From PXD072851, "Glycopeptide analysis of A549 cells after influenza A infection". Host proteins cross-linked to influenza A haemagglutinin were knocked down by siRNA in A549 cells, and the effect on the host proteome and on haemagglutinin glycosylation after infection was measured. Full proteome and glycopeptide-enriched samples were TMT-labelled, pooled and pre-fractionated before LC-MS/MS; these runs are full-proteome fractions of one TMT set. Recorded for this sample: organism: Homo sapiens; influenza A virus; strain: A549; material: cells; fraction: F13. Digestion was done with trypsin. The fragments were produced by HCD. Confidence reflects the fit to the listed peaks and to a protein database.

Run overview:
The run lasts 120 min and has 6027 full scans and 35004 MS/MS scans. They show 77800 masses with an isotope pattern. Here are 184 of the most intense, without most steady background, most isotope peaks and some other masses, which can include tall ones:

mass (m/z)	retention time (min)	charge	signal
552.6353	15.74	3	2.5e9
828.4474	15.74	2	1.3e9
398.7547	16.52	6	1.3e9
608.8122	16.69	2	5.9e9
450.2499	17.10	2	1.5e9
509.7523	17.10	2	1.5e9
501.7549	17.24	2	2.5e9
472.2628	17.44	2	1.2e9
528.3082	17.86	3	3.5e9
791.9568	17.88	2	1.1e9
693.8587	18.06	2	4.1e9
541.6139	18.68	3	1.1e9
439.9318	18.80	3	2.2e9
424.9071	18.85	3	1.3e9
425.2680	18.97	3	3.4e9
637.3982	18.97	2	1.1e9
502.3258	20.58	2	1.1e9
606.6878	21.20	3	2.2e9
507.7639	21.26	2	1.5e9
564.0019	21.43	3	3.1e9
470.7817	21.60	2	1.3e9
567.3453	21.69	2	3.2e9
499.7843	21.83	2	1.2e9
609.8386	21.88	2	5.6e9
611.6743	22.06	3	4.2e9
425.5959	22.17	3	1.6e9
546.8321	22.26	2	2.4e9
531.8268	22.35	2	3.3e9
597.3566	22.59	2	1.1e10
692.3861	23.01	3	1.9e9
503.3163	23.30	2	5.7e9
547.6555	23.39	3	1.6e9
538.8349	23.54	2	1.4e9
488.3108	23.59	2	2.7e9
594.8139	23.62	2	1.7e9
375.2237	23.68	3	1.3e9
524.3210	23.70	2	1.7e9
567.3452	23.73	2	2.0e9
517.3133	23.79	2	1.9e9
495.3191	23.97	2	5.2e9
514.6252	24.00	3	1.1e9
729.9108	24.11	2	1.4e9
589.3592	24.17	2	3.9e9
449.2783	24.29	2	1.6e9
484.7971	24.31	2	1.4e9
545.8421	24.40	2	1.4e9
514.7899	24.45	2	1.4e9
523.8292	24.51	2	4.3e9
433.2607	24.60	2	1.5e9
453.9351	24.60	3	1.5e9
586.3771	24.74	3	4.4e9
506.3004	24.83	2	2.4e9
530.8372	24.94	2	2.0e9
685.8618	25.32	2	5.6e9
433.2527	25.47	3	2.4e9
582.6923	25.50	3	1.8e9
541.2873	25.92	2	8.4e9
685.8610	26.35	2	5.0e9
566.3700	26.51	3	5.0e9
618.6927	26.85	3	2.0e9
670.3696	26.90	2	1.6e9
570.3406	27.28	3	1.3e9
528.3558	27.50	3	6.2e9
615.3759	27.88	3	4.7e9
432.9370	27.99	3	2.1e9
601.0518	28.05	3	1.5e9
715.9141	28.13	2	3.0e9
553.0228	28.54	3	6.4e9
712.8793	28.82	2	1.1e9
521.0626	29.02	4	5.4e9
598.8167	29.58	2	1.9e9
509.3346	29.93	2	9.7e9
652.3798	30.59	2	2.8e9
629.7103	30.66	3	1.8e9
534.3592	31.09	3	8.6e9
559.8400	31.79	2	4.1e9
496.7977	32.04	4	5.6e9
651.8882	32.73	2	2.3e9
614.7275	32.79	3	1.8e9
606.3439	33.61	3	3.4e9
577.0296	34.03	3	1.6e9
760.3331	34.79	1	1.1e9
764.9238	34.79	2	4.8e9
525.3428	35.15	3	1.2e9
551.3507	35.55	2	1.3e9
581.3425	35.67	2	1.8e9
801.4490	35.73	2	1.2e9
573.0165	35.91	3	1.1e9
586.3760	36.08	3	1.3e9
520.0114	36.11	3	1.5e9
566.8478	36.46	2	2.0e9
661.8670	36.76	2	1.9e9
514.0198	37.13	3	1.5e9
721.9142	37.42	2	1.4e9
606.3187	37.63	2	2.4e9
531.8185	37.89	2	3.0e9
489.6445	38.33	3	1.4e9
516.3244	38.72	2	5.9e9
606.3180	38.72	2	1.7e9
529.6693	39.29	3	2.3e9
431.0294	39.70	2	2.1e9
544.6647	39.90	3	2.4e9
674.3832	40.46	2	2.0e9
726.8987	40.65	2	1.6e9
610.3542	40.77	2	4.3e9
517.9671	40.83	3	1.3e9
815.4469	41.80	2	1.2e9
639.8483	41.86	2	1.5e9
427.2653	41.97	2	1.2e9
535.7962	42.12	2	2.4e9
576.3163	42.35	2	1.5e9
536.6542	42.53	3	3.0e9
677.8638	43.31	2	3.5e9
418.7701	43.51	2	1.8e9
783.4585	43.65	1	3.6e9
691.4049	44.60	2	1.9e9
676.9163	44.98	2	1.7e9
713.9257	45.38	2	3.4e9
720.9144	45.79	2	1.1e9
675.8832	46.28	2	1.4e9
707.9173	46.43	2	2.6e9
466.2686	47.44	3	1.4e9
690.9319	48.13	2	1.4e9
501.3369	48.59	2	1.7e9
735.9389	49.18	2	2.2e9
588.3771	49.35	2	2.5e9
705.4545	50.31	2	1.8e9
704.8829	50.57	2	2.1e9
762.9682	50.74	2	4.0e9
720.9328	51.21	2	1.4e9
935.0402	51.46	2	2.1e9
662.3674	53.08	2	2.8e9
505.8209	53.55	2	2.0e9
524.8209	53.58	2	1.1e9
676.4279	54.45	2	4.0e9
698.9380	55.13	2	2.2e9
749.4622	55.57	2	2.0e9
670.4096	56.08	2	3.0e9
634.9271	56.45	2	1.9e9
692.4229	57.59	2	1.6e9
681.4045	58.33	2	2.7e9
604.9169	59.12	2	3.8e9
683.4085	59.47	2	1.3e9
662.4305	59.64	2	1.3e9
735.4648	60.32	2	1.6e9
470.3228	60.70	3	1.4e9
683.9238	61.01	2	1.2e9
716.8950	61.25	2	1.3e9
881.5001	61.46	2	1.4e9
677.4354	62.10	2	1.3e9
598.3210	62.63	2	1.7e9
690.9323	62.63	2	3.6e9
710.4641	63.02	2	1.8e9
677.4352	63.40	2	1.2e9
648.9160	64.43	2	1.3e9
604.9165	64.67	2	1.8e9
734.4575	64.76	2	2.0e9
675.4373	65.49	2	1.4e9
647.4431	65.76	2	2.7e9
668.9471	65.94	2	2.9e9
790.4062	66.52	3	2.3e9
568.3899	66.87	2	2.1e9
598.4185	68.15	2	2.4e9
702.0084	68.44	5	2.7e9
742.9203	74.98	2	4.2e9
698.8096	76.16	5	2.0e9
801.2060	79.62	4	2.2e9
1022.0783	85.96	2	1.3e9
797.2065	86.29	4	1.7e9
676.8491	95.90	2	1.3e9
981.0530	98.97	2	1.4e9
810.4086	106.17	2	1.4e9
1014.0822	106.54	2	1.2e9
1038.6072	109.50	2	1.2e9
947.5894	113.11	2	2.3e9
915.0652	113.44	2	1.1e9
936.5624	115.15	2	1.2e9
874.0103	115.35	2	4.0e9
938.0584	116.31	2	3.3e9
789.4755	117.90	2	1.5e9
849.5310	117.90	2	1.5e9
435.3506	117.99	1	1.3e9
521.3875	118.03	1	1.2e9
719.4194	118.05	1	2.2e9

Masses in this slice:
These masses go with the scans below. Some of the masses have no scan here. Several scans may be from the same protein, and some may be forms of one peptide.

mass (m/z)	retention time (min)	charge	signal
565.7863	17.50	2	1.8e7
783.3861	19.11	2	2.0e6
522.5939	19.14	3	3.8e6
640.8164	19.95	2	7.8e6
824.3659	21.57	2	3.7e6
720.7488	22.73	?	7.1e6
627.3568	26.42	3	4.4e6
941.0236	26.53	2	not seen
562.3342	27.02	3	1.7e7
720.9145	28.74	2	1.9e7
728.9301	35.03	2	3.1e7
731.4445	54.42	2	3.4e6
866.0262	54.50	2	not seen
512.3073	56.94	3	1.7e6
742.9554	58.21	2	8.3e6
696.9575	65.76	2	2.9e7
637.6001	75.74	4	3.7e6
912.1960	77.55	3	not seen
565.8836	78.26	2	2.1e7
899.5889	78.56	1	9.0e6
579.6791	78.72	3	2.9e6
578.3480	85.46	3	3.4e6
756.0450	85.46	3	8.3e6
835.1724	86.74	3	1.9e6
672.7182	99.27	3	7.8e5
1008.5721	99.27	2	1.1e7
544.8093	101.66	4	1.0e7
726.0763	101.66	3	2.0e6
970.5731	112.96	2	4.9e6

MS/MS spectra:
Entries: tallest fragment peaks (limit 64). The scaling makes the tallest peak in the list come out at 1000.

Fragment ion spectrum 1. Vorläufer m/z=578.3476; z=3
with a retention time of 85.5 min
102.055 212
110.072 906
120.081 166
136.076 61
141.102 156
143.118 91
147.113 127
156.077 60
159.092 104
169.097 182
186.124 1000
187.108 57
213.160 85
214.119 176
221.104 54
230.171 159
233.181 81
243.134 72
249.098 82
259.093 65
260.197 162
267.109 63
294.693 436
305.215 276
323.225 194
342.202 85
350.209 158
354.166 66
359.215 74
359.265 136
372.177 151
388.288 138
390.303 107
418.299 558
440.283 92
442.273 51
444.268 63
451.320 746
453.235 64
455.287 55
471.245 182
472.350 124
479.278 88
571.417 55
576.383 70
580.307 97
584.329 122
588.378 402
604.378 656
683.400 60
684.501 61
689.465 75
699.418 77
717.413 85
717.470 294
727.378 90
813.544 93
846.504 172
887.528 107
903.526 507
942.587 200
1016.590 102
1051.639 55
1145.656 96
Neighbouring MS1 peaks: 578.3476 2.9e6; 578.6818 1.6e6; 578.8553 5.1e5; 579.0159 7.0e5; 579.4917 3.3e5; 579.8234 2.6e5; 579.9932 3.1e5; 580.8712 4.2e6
Hits:
1. [TMTpro]-LWIEGIEHK[TMTpro] (confidence 0.99)
Protein: Exocyst complex component 4 (EXOC4, Q96A65)
What each peak is:
  110.072 immonium H
  451.320 y1
  604.378 b2
  418.299 b1
  903.526 b5
  294.693 y2++
  588.378 y2
  305.215 cleaved tag
  102.055 immonium E
  846.504 b4
  350.209 y3-H2O++
  887.528 y5
  390.303 a1
  159.092 immonium W
  1145.656 b7
  249.098 internal EH-H2O
  699.418 y3-H2O
  689.465 a3
  359.215 y3++
  243.134 internal IE
  576.383 a2
  444.268 y5++
  267.109 internal EH

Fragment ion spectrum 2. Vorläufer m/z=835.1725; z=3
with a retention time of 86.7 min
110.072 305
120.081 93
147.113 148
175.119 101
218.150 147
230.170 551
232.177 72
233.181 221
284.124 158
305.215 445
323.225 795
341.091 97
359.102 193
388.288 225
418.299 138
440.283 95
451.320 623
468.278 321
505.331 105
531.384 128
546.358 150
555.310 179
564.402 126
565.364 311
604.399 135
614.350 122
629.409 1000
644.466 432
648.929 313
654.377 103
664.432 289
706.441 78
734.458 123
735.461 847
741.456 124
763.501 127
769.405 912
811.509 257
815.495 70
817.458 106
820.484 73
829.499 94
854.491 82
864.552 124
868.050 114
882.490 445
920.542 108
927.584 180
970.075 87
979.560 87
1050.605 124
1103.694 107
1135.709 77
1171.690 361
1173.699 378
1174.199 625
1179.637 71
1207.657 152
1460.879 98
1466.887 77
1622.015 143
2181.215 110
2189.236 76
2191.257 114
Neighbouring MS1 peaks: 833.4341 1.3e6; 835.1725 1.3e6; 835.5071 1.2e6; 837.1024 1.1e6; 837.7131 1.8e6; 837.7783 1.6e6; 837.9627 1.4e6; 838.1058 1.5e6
Hits:
1. [TMTpro]-YSVDIPLDK[TMTpro]TVVNK[TMTpro] (confidence 0.99)
Protein: Large ribosomal subunit protein eL27 (RPL27, P61353)
What each peak is:
  769.405 b4
  451.320 y1
  305.215 cleaved tag
  882.490 b5
  468.278 b1
  648.929 y6++
  565.364 y2
  664.432 y3
  811.509 y9++
  555.310 b2
  1207.657 b8
  1622.015 y9
  763.501 y4
  864.552 y5
  868.050 y10++
  920.542 b11++
  654.377 b3
  440.283 a1
  829.499 precursor-NH3+++
  970.075 b12++
  854.491 a5
  706.441 y7++
  820.484 b9++

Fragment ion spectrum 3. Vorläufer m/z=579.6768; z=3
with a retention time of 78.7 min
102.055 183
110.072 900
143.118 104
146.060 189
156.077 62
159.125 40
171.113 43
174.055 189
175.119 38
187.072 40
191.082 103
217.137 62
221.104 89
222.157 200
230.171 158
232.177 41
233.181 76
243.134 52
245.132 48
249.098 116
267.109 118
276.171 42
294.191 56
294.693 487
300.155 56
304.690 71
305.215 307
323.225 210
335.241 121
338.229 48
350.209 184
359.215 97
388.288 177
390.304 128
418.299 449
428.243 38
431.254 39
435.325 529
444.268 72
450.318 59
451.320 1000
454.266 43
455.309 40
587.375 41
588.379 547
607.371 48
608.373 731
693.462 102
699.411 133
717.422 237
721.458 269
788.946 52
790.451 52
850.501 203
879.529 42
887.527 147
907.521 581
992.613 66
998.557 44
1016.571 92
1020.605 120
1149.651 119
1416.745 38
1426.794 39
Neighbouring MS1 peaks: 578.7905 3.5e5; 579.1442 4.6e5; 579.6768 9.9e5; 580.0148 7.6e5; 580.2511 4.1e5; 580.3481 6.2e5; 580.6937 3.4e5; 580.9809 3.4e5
Relative to scan 1, this peptide measures about 3.99 Da heavier. Shared peaks include scan 1's b1, y1, y2, y2++, y3++, y5 and y5++. Shifted by that mass: that scan's b2 to 608.373, b4 to 850.501, b5 to 907.521, b7 to 1149.651.
Hits:
1. [TMTpro]-LW[Trp->Kynurenin]IEGIEHK[TMTpro] (confidence 0.90)
Protein: Exocyst complex component 4 (EXOC4, Q96A65)
What each peak is:
  451.320 y1
  110.072 immonium H
  608.373 b2
  907.521 b5
  588.379 y2
  294.693 y2++
  418.299 b1
  305.215 cleaved tag
  721.458 b3
  717.422 y3
  850.501 b4
  350.209 y3-H2O++
  102.055 immonium E
  887.527 y5
  699.411 y3-H2O
  390.304 a1
  1020.605 b6
  1149.651 b7
  267.109 internal EH
  249.098 internal EH-H2O
  143.118 internal GI-CO
  693.462 a3
  359.215 y3++
  1016.571 y6
  444.268 y5++
  992.613 a6
  300.155 internal IEG
  243.134 internal IE
  998.557 y6-H2O
  171.113 internal GI
  879.529 a5
  187.072 internal EG

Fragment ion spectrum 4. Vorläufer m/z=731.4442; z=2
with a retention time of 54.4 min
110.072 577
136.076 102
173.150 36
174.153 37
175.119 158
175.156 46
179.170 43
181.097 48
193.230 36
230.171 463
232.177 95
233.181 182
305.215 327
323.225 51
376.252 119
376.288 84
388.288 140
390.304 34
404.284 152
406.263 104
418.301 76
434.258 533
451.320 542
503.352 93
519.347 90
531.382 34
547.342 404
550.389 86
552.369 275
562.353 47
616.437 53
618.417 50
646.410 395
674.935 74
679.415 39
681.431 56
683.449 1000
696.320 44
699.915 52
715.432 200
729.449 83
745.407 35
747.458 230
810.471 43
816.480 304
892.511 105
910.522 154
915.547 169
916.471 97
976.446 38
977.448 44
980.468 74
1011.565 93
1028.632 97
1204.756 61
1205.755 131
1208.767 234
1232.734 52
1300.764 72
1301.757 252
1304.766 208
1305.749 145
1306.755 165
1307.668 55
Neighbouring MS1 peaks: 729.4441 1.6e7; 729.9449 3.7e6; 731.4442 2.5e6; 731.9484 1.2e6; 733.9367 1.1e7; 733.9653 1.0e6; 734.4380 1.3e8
Hits:
1. [TMTpro]-EIVTYTK[TMTpro] (confidence 0.99)
Protein: Cytoplasmic dynein 1 intermediate chain 2 (DYNC1I2, Q13409)
What each peak is:
  451.320 y1
  434.258 b1
  547.342 b2
  646.410 b3
  305.215 cleaved tag
  816.480 y4
  552.369 y2
  747.458 b4
  715.432 y3
  915.547 y5
  910.522 b5
  892.511 b5-H2O
  406.263 a1
  136.076 immonium Y
  1028.632 y6
  1011.565 b6
  519.347 a2
  729.449 b4-H2O
  618.417 a3

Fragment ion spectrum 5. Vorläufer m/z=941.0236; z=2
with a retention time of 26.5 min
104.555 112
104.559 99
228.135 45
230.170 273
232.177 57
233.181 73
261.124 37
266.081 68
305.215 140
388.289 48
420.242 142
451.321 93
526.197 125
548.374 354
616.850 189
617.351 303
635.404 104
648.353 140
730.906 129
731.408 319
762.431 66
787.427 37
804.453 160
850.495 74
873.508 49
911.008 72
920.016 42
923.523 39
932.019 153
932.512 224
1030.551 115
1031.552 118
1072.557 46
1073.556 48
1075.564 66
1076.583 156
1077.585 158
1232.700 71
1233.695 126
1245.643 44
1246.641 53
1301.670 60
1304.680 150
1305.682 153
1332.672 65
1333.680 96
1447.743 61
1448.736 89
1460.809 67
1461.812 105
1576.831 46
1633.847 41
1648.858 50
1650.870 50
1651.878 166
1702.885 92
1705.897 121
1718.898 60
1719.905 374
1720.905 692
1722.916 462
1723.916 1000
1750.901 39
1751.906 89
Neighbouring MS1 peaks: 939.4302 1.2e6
Hits:
1. [TMTpro]-DLDRPESQSPK[TMTpro] isolated at M+1 (confidence 0.99)
Protein: General transcription factor 3C polypeptide 2 (GTF3C2, Q8WUA4)
What each peak is:
  548.374 y2
  731.408 y10++ isotope
  617.351 y8++ isotope
  616.850 y8++
  804.453 b4
  1077.585 y7 isotope
  1076.583 y7
  1305.682 a9 isotope
  1304.680 a9
  420.242 b1
  305.215 cleaved tag
  648.353 b3
  730.906 y10++
  1233.695 y8 isotope
  1031.552 b6 isotope
  1030.551 b6
  1461.812 y10 isotope
  635.404 y3
  1333.680 b9 isotope
  451.321 y1
  850.495 y5
  1232.700 y8
  1460.809 y10
  1332.672 b9
  1246.641 b8 isotope
  1245.643 b8
  787.427 b4-NH3

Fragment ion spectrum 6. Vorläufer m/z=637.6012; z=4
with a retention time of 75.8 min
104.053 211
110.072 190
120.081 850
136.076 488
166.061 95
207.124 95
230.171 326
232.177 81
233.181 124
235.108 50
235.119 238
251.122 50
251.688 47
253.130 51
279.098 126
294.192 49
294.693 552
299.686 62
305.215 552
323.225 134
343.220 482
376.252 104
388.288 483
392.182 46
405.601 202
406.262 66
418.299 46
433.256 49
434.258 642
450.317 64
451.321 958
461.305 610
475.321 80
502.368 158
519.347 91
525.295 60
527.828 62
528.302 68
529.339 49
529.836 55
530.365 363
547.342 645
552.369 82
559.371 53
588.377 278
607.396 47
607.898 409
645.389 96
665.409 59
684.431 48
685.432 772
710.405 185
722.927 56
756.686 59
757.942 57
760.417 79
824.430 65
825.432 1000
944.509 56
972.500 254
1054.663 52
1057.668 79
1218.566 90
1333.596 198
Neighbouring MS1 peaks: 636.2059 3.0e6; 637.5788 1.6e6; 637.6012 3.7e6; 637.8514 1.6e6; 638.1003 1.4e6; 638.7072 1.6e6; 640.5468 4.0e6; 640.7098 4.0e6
Hits:
1. [TMTpro]-EIYDFMDDPK[TMTpro]PHK[TMTpro] (confidence 0.99)
Protein: Phosphatidylserine synthase 2 (PTDSS2, Q9BVG9)
What each peak is:
  825.432 b4
  451.321 y1
  120.081 immonium F
  685.432 y3
  547.342 b2
  434.258 b1
  294.693 y2++
  305.215 cleaved tag
  136.076 immonium Y
  343.220 y3++
  607.898 y5++
  530.365 internal PK[TMTpro]
  588.377 y2
  972.500 b5
  235.119 internal PH
  104.053 immonium M
  405.601 y5+++
  1333.596 b8
  110.072 immonium H
  710.405 b3
  502.368 internal PK[TMTpro]-CO
  279.098 internal YD
  645.389 internal DPK[TMTpro]
  207.124 internal PH-CO
  519.347 a2
  1218.566 b7
  760.417 internal DDPK[TMTpro]
  406.262 a1
  665.409 y6++
  944.509 a5
  722.927 y7++
  559.371 y4++
  392.182 internal IYD

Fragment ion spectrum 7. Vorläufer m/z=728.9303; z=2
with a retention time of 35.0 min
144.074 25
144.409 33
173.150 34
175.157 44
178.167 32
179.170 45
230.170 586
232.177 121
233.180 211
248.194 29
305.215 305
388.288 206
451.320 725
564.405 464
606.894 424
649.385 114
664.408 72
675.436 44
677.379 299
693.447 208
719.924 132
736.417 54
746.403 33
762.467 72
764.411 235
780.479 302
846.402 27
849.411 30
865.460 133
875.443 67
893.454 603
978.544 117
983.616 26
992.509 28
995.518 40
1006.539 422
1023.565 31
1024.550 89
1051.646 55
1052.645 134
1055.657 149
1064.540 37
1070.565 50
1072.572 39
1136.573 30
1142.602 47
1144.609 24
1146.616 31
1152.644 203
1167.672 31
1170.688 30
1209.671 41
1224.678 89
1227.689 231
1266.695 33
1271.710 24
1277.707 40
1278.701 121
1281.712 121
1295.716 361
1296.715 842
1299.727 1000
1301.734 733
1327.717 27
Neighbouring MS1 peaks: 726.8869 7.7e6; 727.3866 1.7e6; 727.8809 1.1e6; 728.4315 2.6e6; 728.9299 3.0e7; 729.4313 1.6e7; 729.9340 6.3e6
Hits:
1. [Acetyl]-SDK[TMTpro]SELK[TMTpro] (confidence 0.99)
Protein: Cytoplasmic dynein 1 intermediate chain 2 (DYNC1I2, Q13409)
What each peak is:
  451.320 y1
  893.454 b5
  564.405 y2
  606.894 y5++
  1006.539 b6
  305.215 cleaved tag
  780.479 y4
  677.379 b3
  764.411 b4
  693.447 y3
  865.460 a5
  719.924 precursor-H2O++
  978.544 a6
  649.385 a3
  664.408 y6++
  762.467 y4-H2O
  875.443 b5-H2O
  736.417 a4
  675.436 y3-H2O
  746.403 b4-H2O

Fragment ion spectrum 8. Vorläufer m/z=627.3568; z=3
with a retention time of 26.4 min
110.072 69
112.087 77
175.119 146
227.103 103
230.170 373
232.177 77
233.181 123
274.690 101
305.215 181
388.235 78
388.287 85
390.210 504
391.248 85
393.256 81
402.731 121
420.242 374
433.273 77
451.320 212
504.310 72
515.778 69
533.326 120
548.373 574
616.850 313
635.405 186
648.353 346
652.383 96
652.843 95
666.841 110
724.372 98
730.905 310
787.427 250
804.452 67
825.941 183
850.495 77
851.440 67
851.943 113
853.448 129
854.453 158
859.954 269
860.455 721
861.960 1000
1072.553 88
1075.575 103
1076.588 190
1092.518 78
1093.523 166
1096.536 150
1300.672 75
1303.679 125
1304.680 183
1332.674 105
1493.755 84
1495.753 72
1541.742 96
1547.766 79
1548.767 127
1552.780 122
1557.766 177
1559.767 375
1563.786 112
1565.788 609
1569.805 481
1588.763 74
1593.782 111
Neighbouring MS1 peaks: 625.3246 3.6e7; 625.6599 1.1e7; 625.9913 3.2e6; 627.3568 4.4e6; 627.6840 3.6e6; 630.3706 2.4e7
Hits:
1. [TMTpro]-DLDRPESQSPK[TMTpro] (confidence 0.90)
Protein: General transcription factor 3C polypeptide 2 (GTF3C2, Q8WUA4)
What each peak is:
  548.373 y2
  420.242 b1
  648.353 b3
  616.850 y8++
  730.905 y10++
  787.427 b4-NH3
  451.320 y1
  1076.588 y7
  635.405 y3
  1304.680 a9
  305.215 cleaved tag
  402.731 b4++
  533.326 b2
  666.841 b9++
  1332.674 b9
  274.690 y2++
  112.087 immonium R-NH3
  850.495 y5
  515.778 b6++
  804.452 b4

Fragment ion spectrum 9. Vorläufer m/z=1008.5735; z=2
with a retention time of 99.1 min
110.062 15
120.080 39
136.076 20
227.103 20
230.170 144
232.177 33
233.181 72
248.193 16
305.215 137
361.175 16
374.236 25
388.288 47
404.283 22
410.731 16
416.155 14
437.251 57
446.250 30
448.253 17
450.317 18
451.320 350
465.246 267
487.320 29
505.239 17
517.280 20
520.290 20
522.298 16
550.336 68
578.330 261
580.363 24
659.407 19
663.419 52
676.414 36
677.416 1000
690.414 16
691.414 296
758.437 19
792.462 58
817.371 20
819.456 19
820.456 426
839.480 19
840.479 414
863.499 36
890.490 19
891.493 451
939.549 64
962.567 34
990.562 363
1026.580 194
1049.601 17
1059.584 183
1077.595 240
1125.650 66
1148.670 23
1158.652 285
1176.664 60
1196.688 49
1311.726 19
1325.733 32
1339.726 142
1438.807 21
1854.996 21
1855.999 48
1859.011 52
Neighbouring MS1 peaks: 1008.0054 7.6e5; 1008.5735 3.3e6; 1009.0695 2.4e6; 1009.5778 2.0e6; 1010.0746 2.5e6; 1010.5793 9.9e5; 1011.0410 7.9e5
Hits:
1. [TMTpro]-C[Carbamidomethyl]LLEAVSVYPEK[TMTpro] (confidence 0.99)
Protein: Proteasome adapter and scaffold protein ECM29 (ECPAS, Q5VYK3)
What each peak is:
  677.416 y3
  891.493 b5
  820.456 b4
  840.479 y4
  990.562 b6
  451.320 y1
  691.414 b3
  1158.652 b8-H2O
  465.246 b1
  578.330 b2
  1077.595 b7
  1026.580 y6
  1059.584 b7-H2O
  1339.726 b9
  305.215 cleaved tag
  550.336 a2
  1125.650 y7
  939.549 y5
  1176.664 b8
  792.462 a4
  437.251 a1
  663.419 a3
  1196.688 y8
  863.499 a5
  962.567 a6
  1325.733 y9
  580.363 y2
  1148.670 a8
  1438.807 y10
  227.103 internal PE
  136.076 immonium Y
  1311.726 a9
  659.407 y3-H2O
  1049.601 a7

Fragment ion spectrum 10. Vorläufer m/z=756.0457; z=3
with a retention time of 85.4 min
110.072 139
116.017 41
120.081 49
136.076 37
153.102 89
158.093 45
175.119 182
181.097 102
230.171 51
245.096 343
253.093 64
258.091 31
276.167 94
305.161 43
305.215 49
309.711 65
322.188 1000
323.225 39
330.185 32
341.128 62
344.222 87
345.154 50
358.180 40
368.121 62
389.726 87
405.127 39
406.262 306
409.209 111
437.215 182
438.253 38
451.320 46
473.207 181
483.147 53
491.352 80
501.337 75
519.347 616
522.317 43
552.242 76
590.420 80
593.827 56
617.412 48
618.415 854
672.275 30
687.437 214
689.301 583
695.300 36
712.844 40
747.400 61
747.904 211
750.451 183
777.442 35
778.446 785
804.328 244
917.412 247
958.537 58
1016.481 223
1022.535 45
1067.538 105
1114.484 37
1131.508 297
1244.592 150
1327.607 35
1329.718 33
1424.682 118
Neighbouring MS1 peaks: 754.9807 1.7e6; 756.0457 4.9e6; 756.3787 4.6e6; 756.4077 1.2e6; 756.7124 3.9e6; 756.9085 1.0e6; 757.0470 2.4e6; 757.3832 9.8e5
Hits:
1. [TMTpro]-TIVC[Carbamidomethyl]PM[Oxidation]IDVIDHDDFR (confidence 0.99)
Protein: Polypeptide N-acetylgalactosaminyltransferase 10 (GALNT10, Q86SR1)
What each peak is:
  322.188 y2
  618.415 b3
  778.446 b4
  519.347 b2
  689.301 y5
  245.096 internal PM[Oxidation]
  406.262 b1
  1131.508 y9
  917.412 y7
  804.328 y6
  1016.481 y8
  750.451 a4
  175.119 y1
  437.215 y3
  473.207 internal PM[Oxidation]ID
  1244.592 y10
  110.072 immonium H
  1424.682 y12-CH4SO
  491.352 a2
  590.420 a3
  552.242 y4
  501.337 b2-H2O
  253.093 internal DH
  368.121 internal DHD
  958.537 b6-CH4SO
  483.147 internal DHDD
  345.154 y5++
  120.081 immonium F
  305.215 cleaved tag
  158.093 y1-NH3
  1022.535 b6
  305.161 y2-NH3
  358.180 internal PM[Oxidation]I
  405.127 internal C[Carbamidomethyl]PM[Oxidation]
  1114.484 y9-NH3
  258.091 internal C[Carbamidomethyl]P
  672.275 y5-NH3

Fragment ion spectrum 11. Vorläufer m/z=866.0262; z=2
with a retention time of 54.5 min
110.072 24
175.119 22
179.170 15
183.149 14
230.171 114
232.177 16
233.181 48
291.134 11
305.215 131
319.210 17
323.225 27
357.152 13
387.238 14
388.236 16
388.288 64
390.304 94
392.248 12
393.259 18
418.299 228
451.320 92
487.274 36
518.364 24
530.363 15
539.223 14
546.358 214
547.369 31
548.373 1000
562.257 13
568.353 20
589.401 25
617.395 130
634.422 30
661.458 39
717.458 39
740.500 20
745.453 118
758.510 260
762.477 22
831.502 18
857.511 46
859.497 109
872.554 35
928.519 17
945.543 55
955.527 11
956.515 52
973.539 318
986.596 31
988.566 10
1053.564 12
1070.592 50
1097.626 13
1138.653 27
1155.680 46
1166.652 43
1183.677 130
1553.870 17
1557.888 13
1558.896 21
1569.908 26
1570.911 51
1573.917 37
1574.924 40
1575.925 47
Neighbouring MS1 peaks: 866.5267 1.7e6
Hits:
1. [TMTpro]-LQAQNNPLPK[TMTpro] (confidence 0.99)
Protein: Mitochondrial glutathione transporter SLC25A40 (SLC25A40, Q8TBP6)
What each peak is:
  548.373 y2
  973.539 b6
  758.510 y4
  418.299 b1
  546.358 b2
  305.215 cleaved tag
  617.395 b3
  1183.677 b8
  745.453 b4
  859.497 b5
  390.304 a1
  451.320 y1
  945.543 a6
  956.515 b6-NH3
  1070.592 b7
  1155.680 a8
  857.511 precursor-NH3++
  1166.652 b8-NH3
  717.458 a4
  661.458 y3
  872.554 y5
  986.596 y6
  589.401 a3
  518.364 a2
  740.500 y4-H2O
  831.502 a5
  530.363 y2-H2O
  357.152 internal QNN
  1097.626 y7-NH3
  1053.564 b7-NH3
  955.527 b6-H2O

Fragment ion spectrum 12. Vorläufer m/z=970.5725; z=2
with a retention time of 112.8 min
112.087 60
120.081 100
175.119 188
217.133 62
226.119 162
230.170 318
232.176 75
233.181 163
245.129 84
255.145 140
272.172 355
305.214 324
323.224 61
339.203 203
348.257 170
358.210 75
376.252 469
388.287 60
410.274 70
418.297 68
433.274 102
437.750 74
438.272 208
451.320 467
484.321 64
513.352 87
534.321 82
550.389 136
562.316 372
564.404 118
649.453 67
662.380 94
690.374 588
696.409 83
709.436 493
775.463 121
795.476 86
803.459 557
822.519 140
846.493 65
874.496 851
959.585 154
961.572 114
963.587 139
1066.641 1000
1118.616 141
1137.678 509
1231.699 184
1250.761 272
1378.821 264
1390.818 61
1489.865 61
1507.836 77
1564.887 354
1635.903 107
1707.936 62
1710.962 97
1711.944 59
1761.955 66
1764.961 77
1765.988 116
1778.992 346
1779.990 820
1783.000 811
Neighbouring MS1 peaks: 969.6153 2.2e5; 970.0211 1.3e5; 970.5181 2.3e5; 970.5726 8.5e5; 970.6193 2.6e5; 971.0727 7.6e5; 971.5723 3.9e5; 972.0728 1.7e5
Hits:
1. [TMTpro]-AGEQLAPFLPQLVPR (confidence 0.99)
Protein: Proteasome adapter and scaffold protein ECM29 (ECPAS, Q5VYK3)
What each peak is:
  1066.641 y9
  874.496 b6
  690.374 b4
  803.459 b5
  1137.678 y10
  709.436 y6
  376.252 b1
  562.316 b3
  272.172 y2
  1564.887 y14
  305.214 cleaved tag
  1250.761 y11
  1378.821 y12
  438.272 internal PQLV
  339.203 internal LPQ
  175.119 y1
  1231.699 b9
  348.257 a1
  226.119 internal PQ
  1118.616 b8
  255.145 y2-NH3
  822.519 y7
  775.463 a5
  961.572 precursor-H2O++
  433.274 b2
  120.081 immonium F
  662.380 a4
  245.129 internal PF
  696.409 internal PFLPQL
  534.321 a3
  358.210 internal PFL
  484.321 y4
  217.133 internal PF-CO
  1489.865 y13-H2O
  112.087 immonium R-NH3

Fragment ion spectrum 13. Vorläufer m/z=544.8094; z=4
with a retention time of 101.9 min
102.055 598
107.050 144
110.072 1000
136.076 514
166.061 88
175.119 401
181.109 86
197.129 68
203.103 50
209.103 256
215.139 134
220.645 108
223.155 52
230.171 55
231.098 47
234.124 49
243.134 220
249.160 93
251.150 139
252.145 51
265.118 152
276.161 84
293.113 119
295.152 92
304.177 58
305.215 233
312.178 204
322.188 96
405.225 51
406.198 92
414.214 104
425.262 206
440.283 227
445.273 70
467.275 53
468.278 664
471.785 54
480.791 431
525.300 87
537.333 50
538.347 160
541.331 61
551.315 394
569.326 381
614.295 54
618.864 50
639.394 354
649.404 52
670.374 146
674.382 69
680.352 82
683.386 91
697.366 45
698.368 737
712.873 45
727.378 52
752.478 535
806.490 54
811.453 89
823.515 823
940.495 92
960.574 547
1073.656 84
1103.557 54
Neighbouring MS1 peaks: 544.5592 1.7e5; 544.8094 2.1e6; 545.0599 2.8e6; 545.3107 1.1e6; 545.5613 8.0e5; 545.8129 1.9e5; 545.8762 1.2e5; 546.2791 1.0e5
Hits:
1. [TMTpro]-YTELEYIHALTLLHR (confidence 0.99)
Protein: Exocyst complex component 4 (EXOC4, Q96A65)
What each peak is:
  110.072 immonium H
  823.515 y7
  698.368 b3
  468.278 b1
  102.055 immonium E
  960.574 y8
  752.478 y6
  136.076 immonium Y
  480.791 y8++
  175.119 y1
  551.315 b2-H2O
  569.326 b2
  639.394 y5
  209.103 internal HA
  305.215 cleaved tag
  440.283 a1
  243.134 internal EL
  425.262 y3
  312.178 y2
  538.347 y4
  265.118 internal EY-CO
  670.374 a3
  251.150 internal IH
  215.139 internal LT
  293.113 internal EY
  414.214 internal YIH
  322.188 internal IHA
  295.152 y2-NH3
  406.198 internal LEY
  940.495 b5
  683.386 y11++
  811.453 b4
  181.109 internal HA-CO
  1073.656 y9
  680.352 b3-H2O
  674.382 y11-H2O++
  197.129 internal LT-H2O
  541.331 a2
  1103.557 b6
  806.490 y7-NH3
  471.785 y8-H2O++
  223.155 internal IH-CO
  537.333 y9++
  203.103 internal TE-CO
  618.864 y10++
  231.098 internal TE
  712.873 b9++

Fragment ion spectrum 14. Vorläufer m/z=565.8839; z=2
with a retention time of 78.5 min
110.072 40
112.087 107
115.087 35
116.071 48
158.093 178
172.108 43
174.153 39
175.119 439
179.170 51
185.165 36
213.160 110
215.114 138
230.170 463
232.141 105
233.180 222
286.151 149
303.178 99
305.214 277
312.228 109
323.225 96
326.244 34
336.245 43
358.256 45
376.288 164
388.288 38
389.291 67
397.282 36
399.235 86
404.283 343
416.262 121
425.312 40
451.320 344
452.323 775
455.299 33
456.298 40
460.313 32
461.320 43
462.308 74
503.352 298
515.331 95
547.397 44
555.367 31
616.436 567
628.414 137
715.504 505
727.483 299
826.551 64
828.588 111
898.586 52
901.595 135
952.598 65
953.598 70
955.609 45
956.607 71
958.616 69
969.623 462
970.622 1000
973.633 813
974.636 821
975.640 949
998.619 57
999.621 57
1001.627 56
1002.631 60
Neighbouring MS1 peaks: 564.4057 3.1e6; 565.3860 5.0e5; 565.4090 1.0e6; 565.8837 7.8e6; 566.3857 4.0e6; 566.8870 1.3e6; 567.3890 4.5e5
Hits:
1. [TMTpro]-VVLVLAGR (confidence 0.99)
Protein: Large ribosomal subunit protein eL27 (RPL27, P61353)
What each peak is:
  616.436 b3
  715.504 b4
  175.119 y1
  404.283 b1
  727.483 y7
  503.352 b2
  305.214 cleaved tag
  158.093 y1-NH3
  376.288 a1
  286.151 y3-NH3
  215.114 y2-NH3
  628.414 y6
  416.262 y4
  828.588 b5
  312.228 internal VLV
  112.087 immonium R-NH3
  232.141 y2
  303.178 y3
  515.331 y5
  399.235 y4-NH3
  425.312 internal VLVL
  397.282 internal LVLA
  326.244 internal LVL

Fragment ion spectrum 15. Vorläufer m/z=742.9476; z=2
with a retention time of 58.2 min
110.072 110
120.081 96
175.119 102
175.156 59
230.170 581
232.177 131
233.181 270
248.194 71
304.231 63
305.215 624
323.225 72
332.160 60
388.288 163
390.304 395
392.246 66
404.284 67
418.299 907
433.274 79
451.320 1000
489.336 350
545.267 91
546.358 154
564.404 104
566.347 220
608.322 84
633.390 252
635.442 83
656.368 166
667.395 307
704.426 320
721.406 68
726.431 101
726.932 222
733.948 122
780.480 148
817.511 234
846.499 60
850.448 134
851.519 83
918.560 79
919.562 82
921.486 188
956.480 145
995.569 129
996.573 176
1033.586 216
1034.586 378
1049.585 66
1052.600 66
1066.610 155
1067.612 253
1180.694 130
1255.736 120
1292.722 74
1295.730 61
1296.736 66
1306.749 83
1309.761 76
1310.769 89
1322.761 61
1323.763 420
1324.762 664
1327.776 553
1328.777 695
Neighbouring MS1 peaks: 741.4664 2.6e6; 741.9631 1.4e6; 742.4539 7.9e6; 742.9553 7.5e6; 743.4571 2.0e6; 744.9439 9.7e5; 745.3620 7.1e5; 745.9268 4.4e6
Hits: no reliable match

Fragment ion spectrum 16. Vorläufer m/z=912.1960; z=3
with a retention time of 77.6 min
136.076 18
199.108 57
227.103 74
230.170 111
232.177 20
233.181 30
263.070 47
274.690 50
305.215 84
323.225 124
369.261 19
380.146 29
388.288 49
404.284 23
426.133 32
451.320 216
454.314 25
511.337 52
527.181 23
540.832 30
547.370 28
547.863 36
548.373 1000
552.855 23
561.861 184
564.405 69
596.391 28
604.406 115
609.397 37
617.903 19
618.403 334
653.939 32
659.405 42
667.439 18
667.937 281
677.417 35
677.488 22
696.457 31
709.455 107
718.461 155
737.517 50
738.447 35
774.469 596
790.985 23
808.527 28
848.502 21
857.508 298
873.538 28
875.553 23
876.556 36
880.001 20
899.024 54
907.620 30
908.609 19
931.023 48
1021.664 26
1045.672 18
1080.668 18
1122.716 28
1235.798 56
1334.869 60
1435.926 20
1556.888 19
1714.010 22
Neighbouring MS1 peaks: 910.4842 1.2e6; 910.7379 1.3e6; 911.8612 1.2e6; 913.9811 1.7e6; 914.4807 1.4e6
Hits:
1. [TMTpro]-K[TMTpro]GINTLVTYDM[Oxidation]VPEPK[TMTpro] isolated at M+1 (confidence 0.99)
Protein: Cytochrome c oxidase subunit 5A, mitochondrial (COX5A, P20674)
What each peak is:
  548.373 y2
  774.469 y4
  618.403 b6++
  857.508 b10++
  667.937 b7++
  451.320 y1
  561.861 b5++
  718.461 b8++
  709.455 b8-H2O++
  305.215 cleaved tag
  227.103 internal PE
  1334.869 b7
  199.108 internal PE-CO
  1235.798 b6
  511.337 b4++
  274.690 y2++
  737.517 b1
  931.023 b11++
  263.070 internal DM[Oxidation]
  659.405 y3-H2O
  609.397 b6-H2O++
  677.417 y3
  426.133 internal YDM[Oxidation]
  907.620 b3
  380.146 internal TYD
  873.538 y5
  1122.716 b5
  1021.664 b4
  454.314 b3++
  527.181 internal TYDM[Oxidation]
  790.985 b9-H2O++
  552.855 b5-H2O++
  1714.010 b10
  848.502 b10-H2O++
  1435.926 b8
  369.261 b1++
  136.076 immonium Y

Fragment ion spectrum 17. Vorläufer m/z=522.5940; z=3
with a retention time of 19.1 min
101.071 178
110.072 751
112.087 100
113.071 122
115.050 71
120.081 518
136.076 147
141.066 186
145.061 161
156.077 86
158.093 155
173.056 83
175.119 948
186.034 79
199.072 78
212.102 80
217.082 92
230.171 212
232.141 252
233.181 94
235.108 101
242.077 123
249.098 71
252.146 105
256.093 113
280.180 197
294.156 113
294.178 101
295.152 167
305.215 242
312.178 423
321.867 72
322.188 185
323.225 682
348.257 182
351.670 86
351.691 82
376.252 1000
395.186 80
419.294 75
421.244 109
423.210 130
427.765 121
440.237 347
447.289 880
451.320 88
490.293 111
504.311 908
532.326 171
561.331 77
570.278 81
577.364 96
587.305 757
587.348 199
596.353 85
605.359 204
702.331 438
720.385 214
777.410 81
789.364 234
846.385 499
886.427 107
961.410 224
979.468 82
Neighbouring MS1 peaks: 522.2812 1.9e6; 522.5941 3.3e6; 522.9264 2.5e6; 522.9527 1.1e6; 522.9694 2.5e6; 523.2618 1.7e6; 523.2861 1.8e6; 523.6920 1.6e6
Hits:
1. [TMTpro]-AAGTDGSDFQHR (confidence 0.99)
Protein: Protein jagunal homolog 1 (JAGN1, Q8N5M9)
What each peak is:
  376.252 b1
  175.119 y1
  504.311 b3
  447.289 b2
  587.305 y4
  110.072 immonium H
  120.081 immonium F
  846.385 y7
  702.331 y5
  312.178 y2
  440.237 y3
  305.215 cleaved tag
  789.364 y6
  961.410 y8
  720.385 b5
  605.359 b4
  587.348 b4-H2O
  348.257 a1
  101.071 immonium Q
  295.152 y2-NH3
  145.061 internal GS
  158.093 y1-NH3
  423.210 y3-NH3
  294.156 y4++
  112.087 immonium R-NH3
  577.364 a4
  217.082 internal TD
  351.670 y5++
  173.056 internal DG
  979.468 b8
  570.278 y4-NH3
  777.410 b6
  395.186 y6++
  199.072 internal TD-H2O
  419.294 a2

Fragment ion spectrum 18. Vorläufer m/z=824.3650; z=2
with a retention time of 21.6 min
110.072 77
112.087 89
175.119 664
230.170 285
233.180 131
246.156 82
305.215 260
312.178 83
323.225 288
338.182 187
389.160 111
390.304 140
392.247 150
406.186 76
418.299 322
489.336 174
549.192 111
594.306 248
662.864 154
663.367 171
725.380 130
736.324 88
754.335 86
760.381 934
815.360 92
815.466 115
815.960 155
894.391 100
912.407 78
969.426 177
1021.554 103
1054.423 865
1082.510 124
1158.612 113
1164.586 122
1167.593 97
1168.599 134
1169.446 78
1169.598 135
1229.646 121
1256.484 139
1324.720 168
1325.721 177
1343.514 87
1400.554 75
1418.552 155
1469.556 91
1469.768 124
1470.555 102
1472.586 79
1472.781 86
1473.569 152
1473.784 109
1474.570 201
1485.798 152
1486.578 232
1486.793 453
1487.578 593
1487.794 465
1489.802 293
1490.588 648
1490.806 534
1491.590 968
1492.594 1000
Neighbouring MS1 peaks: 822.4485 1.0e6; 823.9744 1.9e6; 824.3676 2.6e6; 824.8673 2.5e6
Hits:
1. [TMTpro]-SSDC[Carbamidomethyl]ASGLC[Carbamidomethyl]C[Carbamidomethyl]AR (confidence 0.99)
Protein: Dickkopf-related protein 1 (DKK1, O94907)
What each peak is:
  1054.423 y9
  175.119 y1
  305.215 cleaved tag
  594.306 b3
  969.426 b7
  392.247 b1
  1256.484 y11
  1082.510 b8
  549.192 y4-NH3
  389.160 y3-NH3
  894.391 y8
  815.360 precursor-H2O++
  112.087 immonium R-NH3
  736.324 y6
  754.335 b4
  246.156 y2
  1169.446 y10
  912.407 b6
  406.186 y3

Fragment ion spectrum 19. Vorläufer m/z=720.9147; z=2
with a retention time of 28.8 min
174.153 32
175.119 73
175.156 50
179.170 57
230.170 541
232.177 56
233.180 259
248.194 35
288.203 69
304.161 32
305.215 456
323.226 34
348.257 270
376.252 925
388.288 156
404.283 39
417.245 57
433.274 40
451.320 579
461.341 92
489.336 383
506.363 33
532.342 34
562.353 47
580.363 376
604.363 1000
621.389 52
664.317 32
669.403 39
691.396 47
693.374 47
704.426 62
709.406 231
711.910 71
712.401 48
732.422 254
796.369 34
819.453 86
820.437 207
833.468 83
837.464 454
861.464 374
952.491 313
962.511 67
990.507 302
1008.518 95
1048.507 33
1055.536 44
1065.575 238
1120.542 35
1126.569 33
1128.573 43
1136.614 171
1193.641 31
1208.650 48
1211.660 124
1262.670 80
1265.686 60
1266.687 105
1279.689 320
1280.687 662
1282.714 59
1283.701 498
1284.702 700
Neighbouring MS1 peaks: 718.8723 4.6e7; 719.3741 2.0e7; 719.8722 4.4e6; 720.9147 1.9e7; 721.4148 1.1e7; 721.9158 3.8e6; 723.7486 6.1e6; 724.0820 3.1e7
Hits:
1. [TMTpro]-AIDQEEK[TMTpro] (confidence 0.99)
Protein: Lysophosphatidylcholine acyltransferase 1 (LPCAT1, Q8NF37)
What each peak is:
  604.363 b3
  376.252 b1
  451.320 y1
  305.215 cleaved tag
  837.464 y4
  489.336 b2
  580.363 y2
  861.464 b5
  952.491 y5
  990.507 b6
  348.257 a1
  732.422 b4
  1065.575 y6
  709.406 y3
  820.437 y4-NH3
  461.341 a2
  819.453 y4-H2O
  833.468 a5
  711.910 precursor-H2O++
  962.511 a6
  704.426 a4
  712.401 precursor-NH3++
  691.396 y3-H2O
  562.353 y2-H2O

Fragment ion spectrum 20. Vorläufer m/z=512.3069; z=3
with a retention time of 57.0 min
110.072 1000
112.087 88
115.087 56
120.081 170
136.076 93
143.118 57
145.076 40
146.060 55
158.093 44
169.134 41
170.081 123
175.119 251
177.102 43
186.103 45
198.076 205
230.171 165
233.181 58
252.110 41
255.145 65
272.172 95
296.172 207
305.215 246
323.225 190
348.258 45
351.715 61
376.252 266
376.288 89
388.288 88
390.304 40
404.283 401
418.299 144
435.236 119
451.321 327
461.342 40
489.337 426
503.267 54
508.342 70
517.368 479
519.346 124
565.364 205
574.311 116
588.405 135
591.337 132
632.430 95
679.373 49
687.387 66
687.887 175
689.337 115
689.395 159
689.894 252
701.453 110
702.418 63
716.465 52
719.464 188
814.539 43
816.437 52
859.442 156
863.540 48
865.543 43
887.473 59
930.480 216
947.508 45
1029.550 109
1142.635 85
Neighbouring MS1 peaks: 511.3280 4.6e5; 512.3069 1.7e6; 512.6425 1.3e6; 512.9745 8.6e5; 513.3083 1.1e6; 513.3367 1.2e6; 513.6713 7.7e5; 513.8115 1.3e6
Hits:
1. [TMTpro]-ALVAGIDRYPR (confidence 0.99)
Protein: Large ribosomal subunit protein eL27 (RPL27, P61353)
What each peak is:
  489.337 b2
  376.252 b1
  175.119 y1
  305.215 cleaved tag
  930.480 y8-NH3
  296.172 y4++
  859.442 y7-NH3
  588.405 b3
  591.337 y4
  435.236 y3
  574.311 y4-NH3
  689.337 y5-NH3
  1029.550 y9-NH3
  272.172 y2
  136.076 immonium Y
  112.087 immonium R-NH3
  1142.635 y10-NH3
  255.145 y2-NH3
  716.465 b5
  348.258 a1
  947.508 y8
  158.093 y1-NH3
  461.342 a2

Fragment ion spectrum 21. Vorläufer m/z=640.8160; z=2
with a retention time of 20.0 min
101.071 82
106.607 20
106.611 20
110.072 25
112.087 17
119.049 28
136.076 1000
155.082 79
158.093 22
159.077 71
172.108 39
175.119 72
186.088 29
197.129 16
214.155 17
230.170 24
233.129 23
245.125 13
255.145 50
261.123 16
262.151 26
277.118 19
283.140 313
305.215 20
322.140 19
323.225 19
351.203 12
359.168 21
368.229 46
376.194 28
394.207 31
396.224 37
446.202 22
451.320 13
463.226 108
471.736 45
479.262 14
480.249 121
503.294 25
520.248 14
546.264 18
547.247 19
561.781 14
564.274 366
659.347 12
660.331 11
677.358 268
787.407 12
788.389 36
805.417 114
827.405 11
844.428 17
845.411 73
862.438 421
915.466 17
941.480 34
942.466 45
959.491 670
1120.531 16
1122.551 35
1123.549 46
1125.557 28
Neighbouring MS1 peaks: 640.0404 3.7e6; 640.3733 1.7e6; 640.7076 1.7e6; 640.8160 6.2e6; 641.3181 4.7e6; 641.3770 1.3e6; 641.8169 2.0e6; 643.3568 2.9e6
Hits: unidentified

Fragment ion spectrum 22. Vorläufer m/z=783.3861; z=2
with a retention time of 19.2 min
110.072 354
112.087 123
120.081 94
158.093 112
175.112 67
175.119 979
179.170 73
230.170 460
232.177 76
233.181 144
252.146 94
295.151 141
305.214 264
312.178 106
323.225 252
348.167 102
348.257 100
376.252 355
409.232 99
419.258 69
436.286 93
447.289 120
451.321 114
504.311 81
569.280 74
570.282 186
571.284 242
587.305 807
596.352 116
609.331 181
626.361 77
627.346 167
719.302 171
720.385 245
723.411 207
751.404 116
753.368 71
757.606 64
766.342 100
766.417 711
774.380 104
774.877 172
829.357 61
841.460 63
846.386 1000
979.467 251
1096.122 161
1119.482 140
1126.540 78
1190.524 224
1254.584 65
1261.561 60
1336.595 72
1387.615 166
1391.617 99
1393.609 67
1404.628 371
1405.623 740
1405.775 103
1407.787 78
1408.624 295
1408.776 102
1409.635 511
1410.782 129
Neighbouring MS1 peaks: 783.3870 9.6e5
Same neutral mass as scan 17, in a different charge state and at about the same time. The peaks in common include scan 17's b2, b3, b5, b8, y1, y2, y4 and y7.
Hits:
1. [TMTpro]-AAGTDGSDFQHR (confidence 0.99)
Protein: Protein jagunal homolog 1 (JAGN1, Q8N5M9)
What each peak is:
  846.386 y7
  175.119 y1
  587.305 y4
  376.252 b1
  110.072 immonium H
  305.214 cleaved tag
  979.467 b8
  720.385 b5
  1190.524 y11
  570.282 y4-NH3
  774.877 precursor-NH3++
  295.151 y2-NH3
  1119.482 y10
  112.087 immonium R-NH3
  447.289 b2
  158.093 y1-NH3
  312.178 y2
  774.380 precursor-H2O++
  348.257 a1
  120.081 immonium F
  504.311 b3
  1126.540 b9
  1254.584 b10
  829.357 y7-NH3

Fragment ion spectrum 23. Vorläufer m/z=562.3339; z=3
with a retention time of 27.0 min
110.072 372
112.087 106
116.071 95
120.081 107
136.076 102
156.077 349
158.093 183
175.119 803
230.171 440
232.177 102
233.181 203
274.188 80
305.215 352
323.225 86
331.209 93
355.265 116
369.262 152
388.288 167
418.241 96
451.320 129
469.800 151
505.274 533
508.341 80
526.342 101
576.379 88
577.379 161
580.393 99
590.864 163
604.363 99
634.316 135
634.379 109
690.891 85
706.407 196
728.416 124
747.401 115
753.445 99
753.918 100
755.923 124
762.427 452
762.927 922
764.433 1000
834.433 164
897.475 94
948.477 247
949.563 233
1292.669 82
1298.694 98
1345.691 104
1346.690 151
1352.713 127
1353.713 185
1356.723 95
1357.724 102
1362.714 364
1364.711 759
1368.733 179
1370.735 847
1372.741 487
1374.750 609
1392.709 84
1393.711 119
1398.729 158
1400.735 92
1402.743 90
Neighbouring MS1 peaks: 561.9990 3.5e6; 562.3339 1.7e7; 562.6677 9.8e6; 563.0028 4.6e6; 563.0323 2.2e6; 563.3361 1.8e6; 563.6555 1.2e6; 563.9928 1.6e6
Hits:
1. [TMTpro]-K[TMTpro]NSLESSGVR (confidence 0.99)
Protein: Proteasome adapter and scaffold protein ECM29 (ECPAS, Q5VYK3)
What each peak is:
  175.119 y1
  505.274 y5
  305.215 cleaved tag
  948.477 y9
  706.407 b8++
  158.093 y1-NH3
  834.433 y8
  590.864 b5++
  369.262 b1++
  469.800 b3++
  634.316 y6
  747.401 y7
  634.379 b6++
  112.087 immonium R-NH3
  526.342 b4++
  418.241 y4
  331.209 y3
  274.188 y2

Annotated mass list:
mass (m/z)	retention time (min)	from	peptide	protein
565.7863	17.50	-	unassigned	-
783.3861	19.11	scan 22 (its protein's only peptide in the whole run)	[TMTpro]-AAGTDGSDFQHR	JAGN1 (rests on one peptide)
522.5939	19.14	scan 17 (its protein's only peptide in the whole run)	[TMTpro]-AAGTDGSDFQHR	JAGN1 (rests on one peptide)
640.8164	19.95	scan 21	unassigned	-
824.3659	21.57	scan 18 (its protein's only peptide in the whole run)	[TMTpro]-SSDC[Carbamidomethyl]ASGLC[Carbamidomethyl]C[Carbamidomethyl]AR	DKK1 (rests on one peptide)
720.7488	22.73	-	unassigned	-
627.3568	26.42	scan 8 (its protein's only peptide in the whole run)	[TMTpro]-DLDRPESQSPK[TMTpro]	GTF3C2 (rests on one peptide)
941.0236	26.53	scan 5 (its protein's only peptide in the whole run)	[TMTpro]-DLDRPESQSPK[TMTpro] isolated at M+1	GTF3C2 (rests on one peptide)
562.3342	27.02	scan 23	[TMTpro]-K[TMTpro]NSLESSGVR	ECPAS
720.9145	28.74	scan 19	[TMTpro]-AIDQEEK[TMTpro]	LPCAT1
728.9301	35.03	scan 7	[Acetyl]-SDK[TMTpro]SELK[TMTpro]	DYNC1I2
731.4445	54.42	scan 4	[TMTpro]-EIVTYTK[TMTpro]	DYNC1I2
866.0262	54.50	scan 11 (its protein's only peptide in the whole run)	[TMTpro]-LQAQNNPLPK[TMTpro]	SLC25A40 (rests on one peptide)
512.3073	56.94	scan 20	[TMTpro]-ALVAGIDRYPR	RPL27
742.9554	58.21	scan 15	unassigned	-
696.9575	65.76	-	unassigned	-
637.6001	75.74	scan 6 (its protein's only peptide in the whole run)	[TMTpro]-EIYDFMDDPK[TMTpro]PHK[TMTpro]	PTDSS2 (rests on one peptide)
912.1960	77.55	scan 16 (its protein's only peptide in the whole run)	[TMTpro]-K[TMTpro]GINTLVTYDM[Oxidation]VPEPK[TMTpro] isolated at M+1	COX5A (rests on one peptide)
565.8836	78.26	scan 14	[TMTpro]-VVLVLAGR	RPL27
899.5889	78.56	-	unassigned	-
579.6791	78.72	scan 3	[TMTpro]-LW[Trp->Kynurenin]IEGIEHK[TMTpro]	EXOC4
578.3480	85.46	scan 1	[TMTpro]-LWIEGIEHK[TMTpro]	EXOC4
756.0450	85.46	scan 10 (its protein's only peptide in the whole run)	[TMTpro]-TIVC[Carbamidomethyl]PM[Oxidation]IDVIDHDDFR	GALNT10 (rests on one peptide)
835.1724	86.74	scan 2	[TMTpro]-YSVDIPLDK[TMTpro]TVVNK[TMTpro]	RPL27
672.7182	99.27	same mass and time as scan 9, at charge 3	[TMTpro]-C[Carbamidomethyl]LLEAVSVYPEK[TMTpro]	ECPAS
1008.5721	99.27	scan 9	[TMTpro]-C[Carbamidomethyl]LLEAVSVYPEK[TMTpro]	ECPAS
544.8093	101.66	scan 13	[TMTpro]-YTELEYIHALTLLHR	EXOC4
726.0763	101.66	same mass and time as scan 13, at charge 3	[TMTpro]-YTELEYIHALTLLHR	EXOC4
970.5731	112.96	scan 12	[TMTpro]-AGEQLAPFLPQLVPR	ECPAS

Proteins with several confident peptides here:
- Scans 1, 3 and 13: 2 peptides of Exocyst complex component 4 (EXOC4, Q96A65). These scans cover residues 114-122 and 920-934 of its 974 residues.
- Scans 2, 14 and 20: 3 peptides of Large ribosomal subunit protein eL27 (RPL27, P61353). These scans cover residues 10-17, 41-51 and 85-98 of its 136 residues.
- Scans 4 and 7: 2 peptides of Cytoplasmic dynein 1 intermediate chain 2 (DYNC1I2, Q13409). These scans cover residues 2-8 and 152-158 of its 638 residues.
- Scans 9, 12 and 23: 3 peptides of Proteasome adapter and scaffold protein ECM29 (ECPAS, Q5VYK3). These scans cover residues 675-686, 1112-1126 and 1664-1673 of its 1845 residues.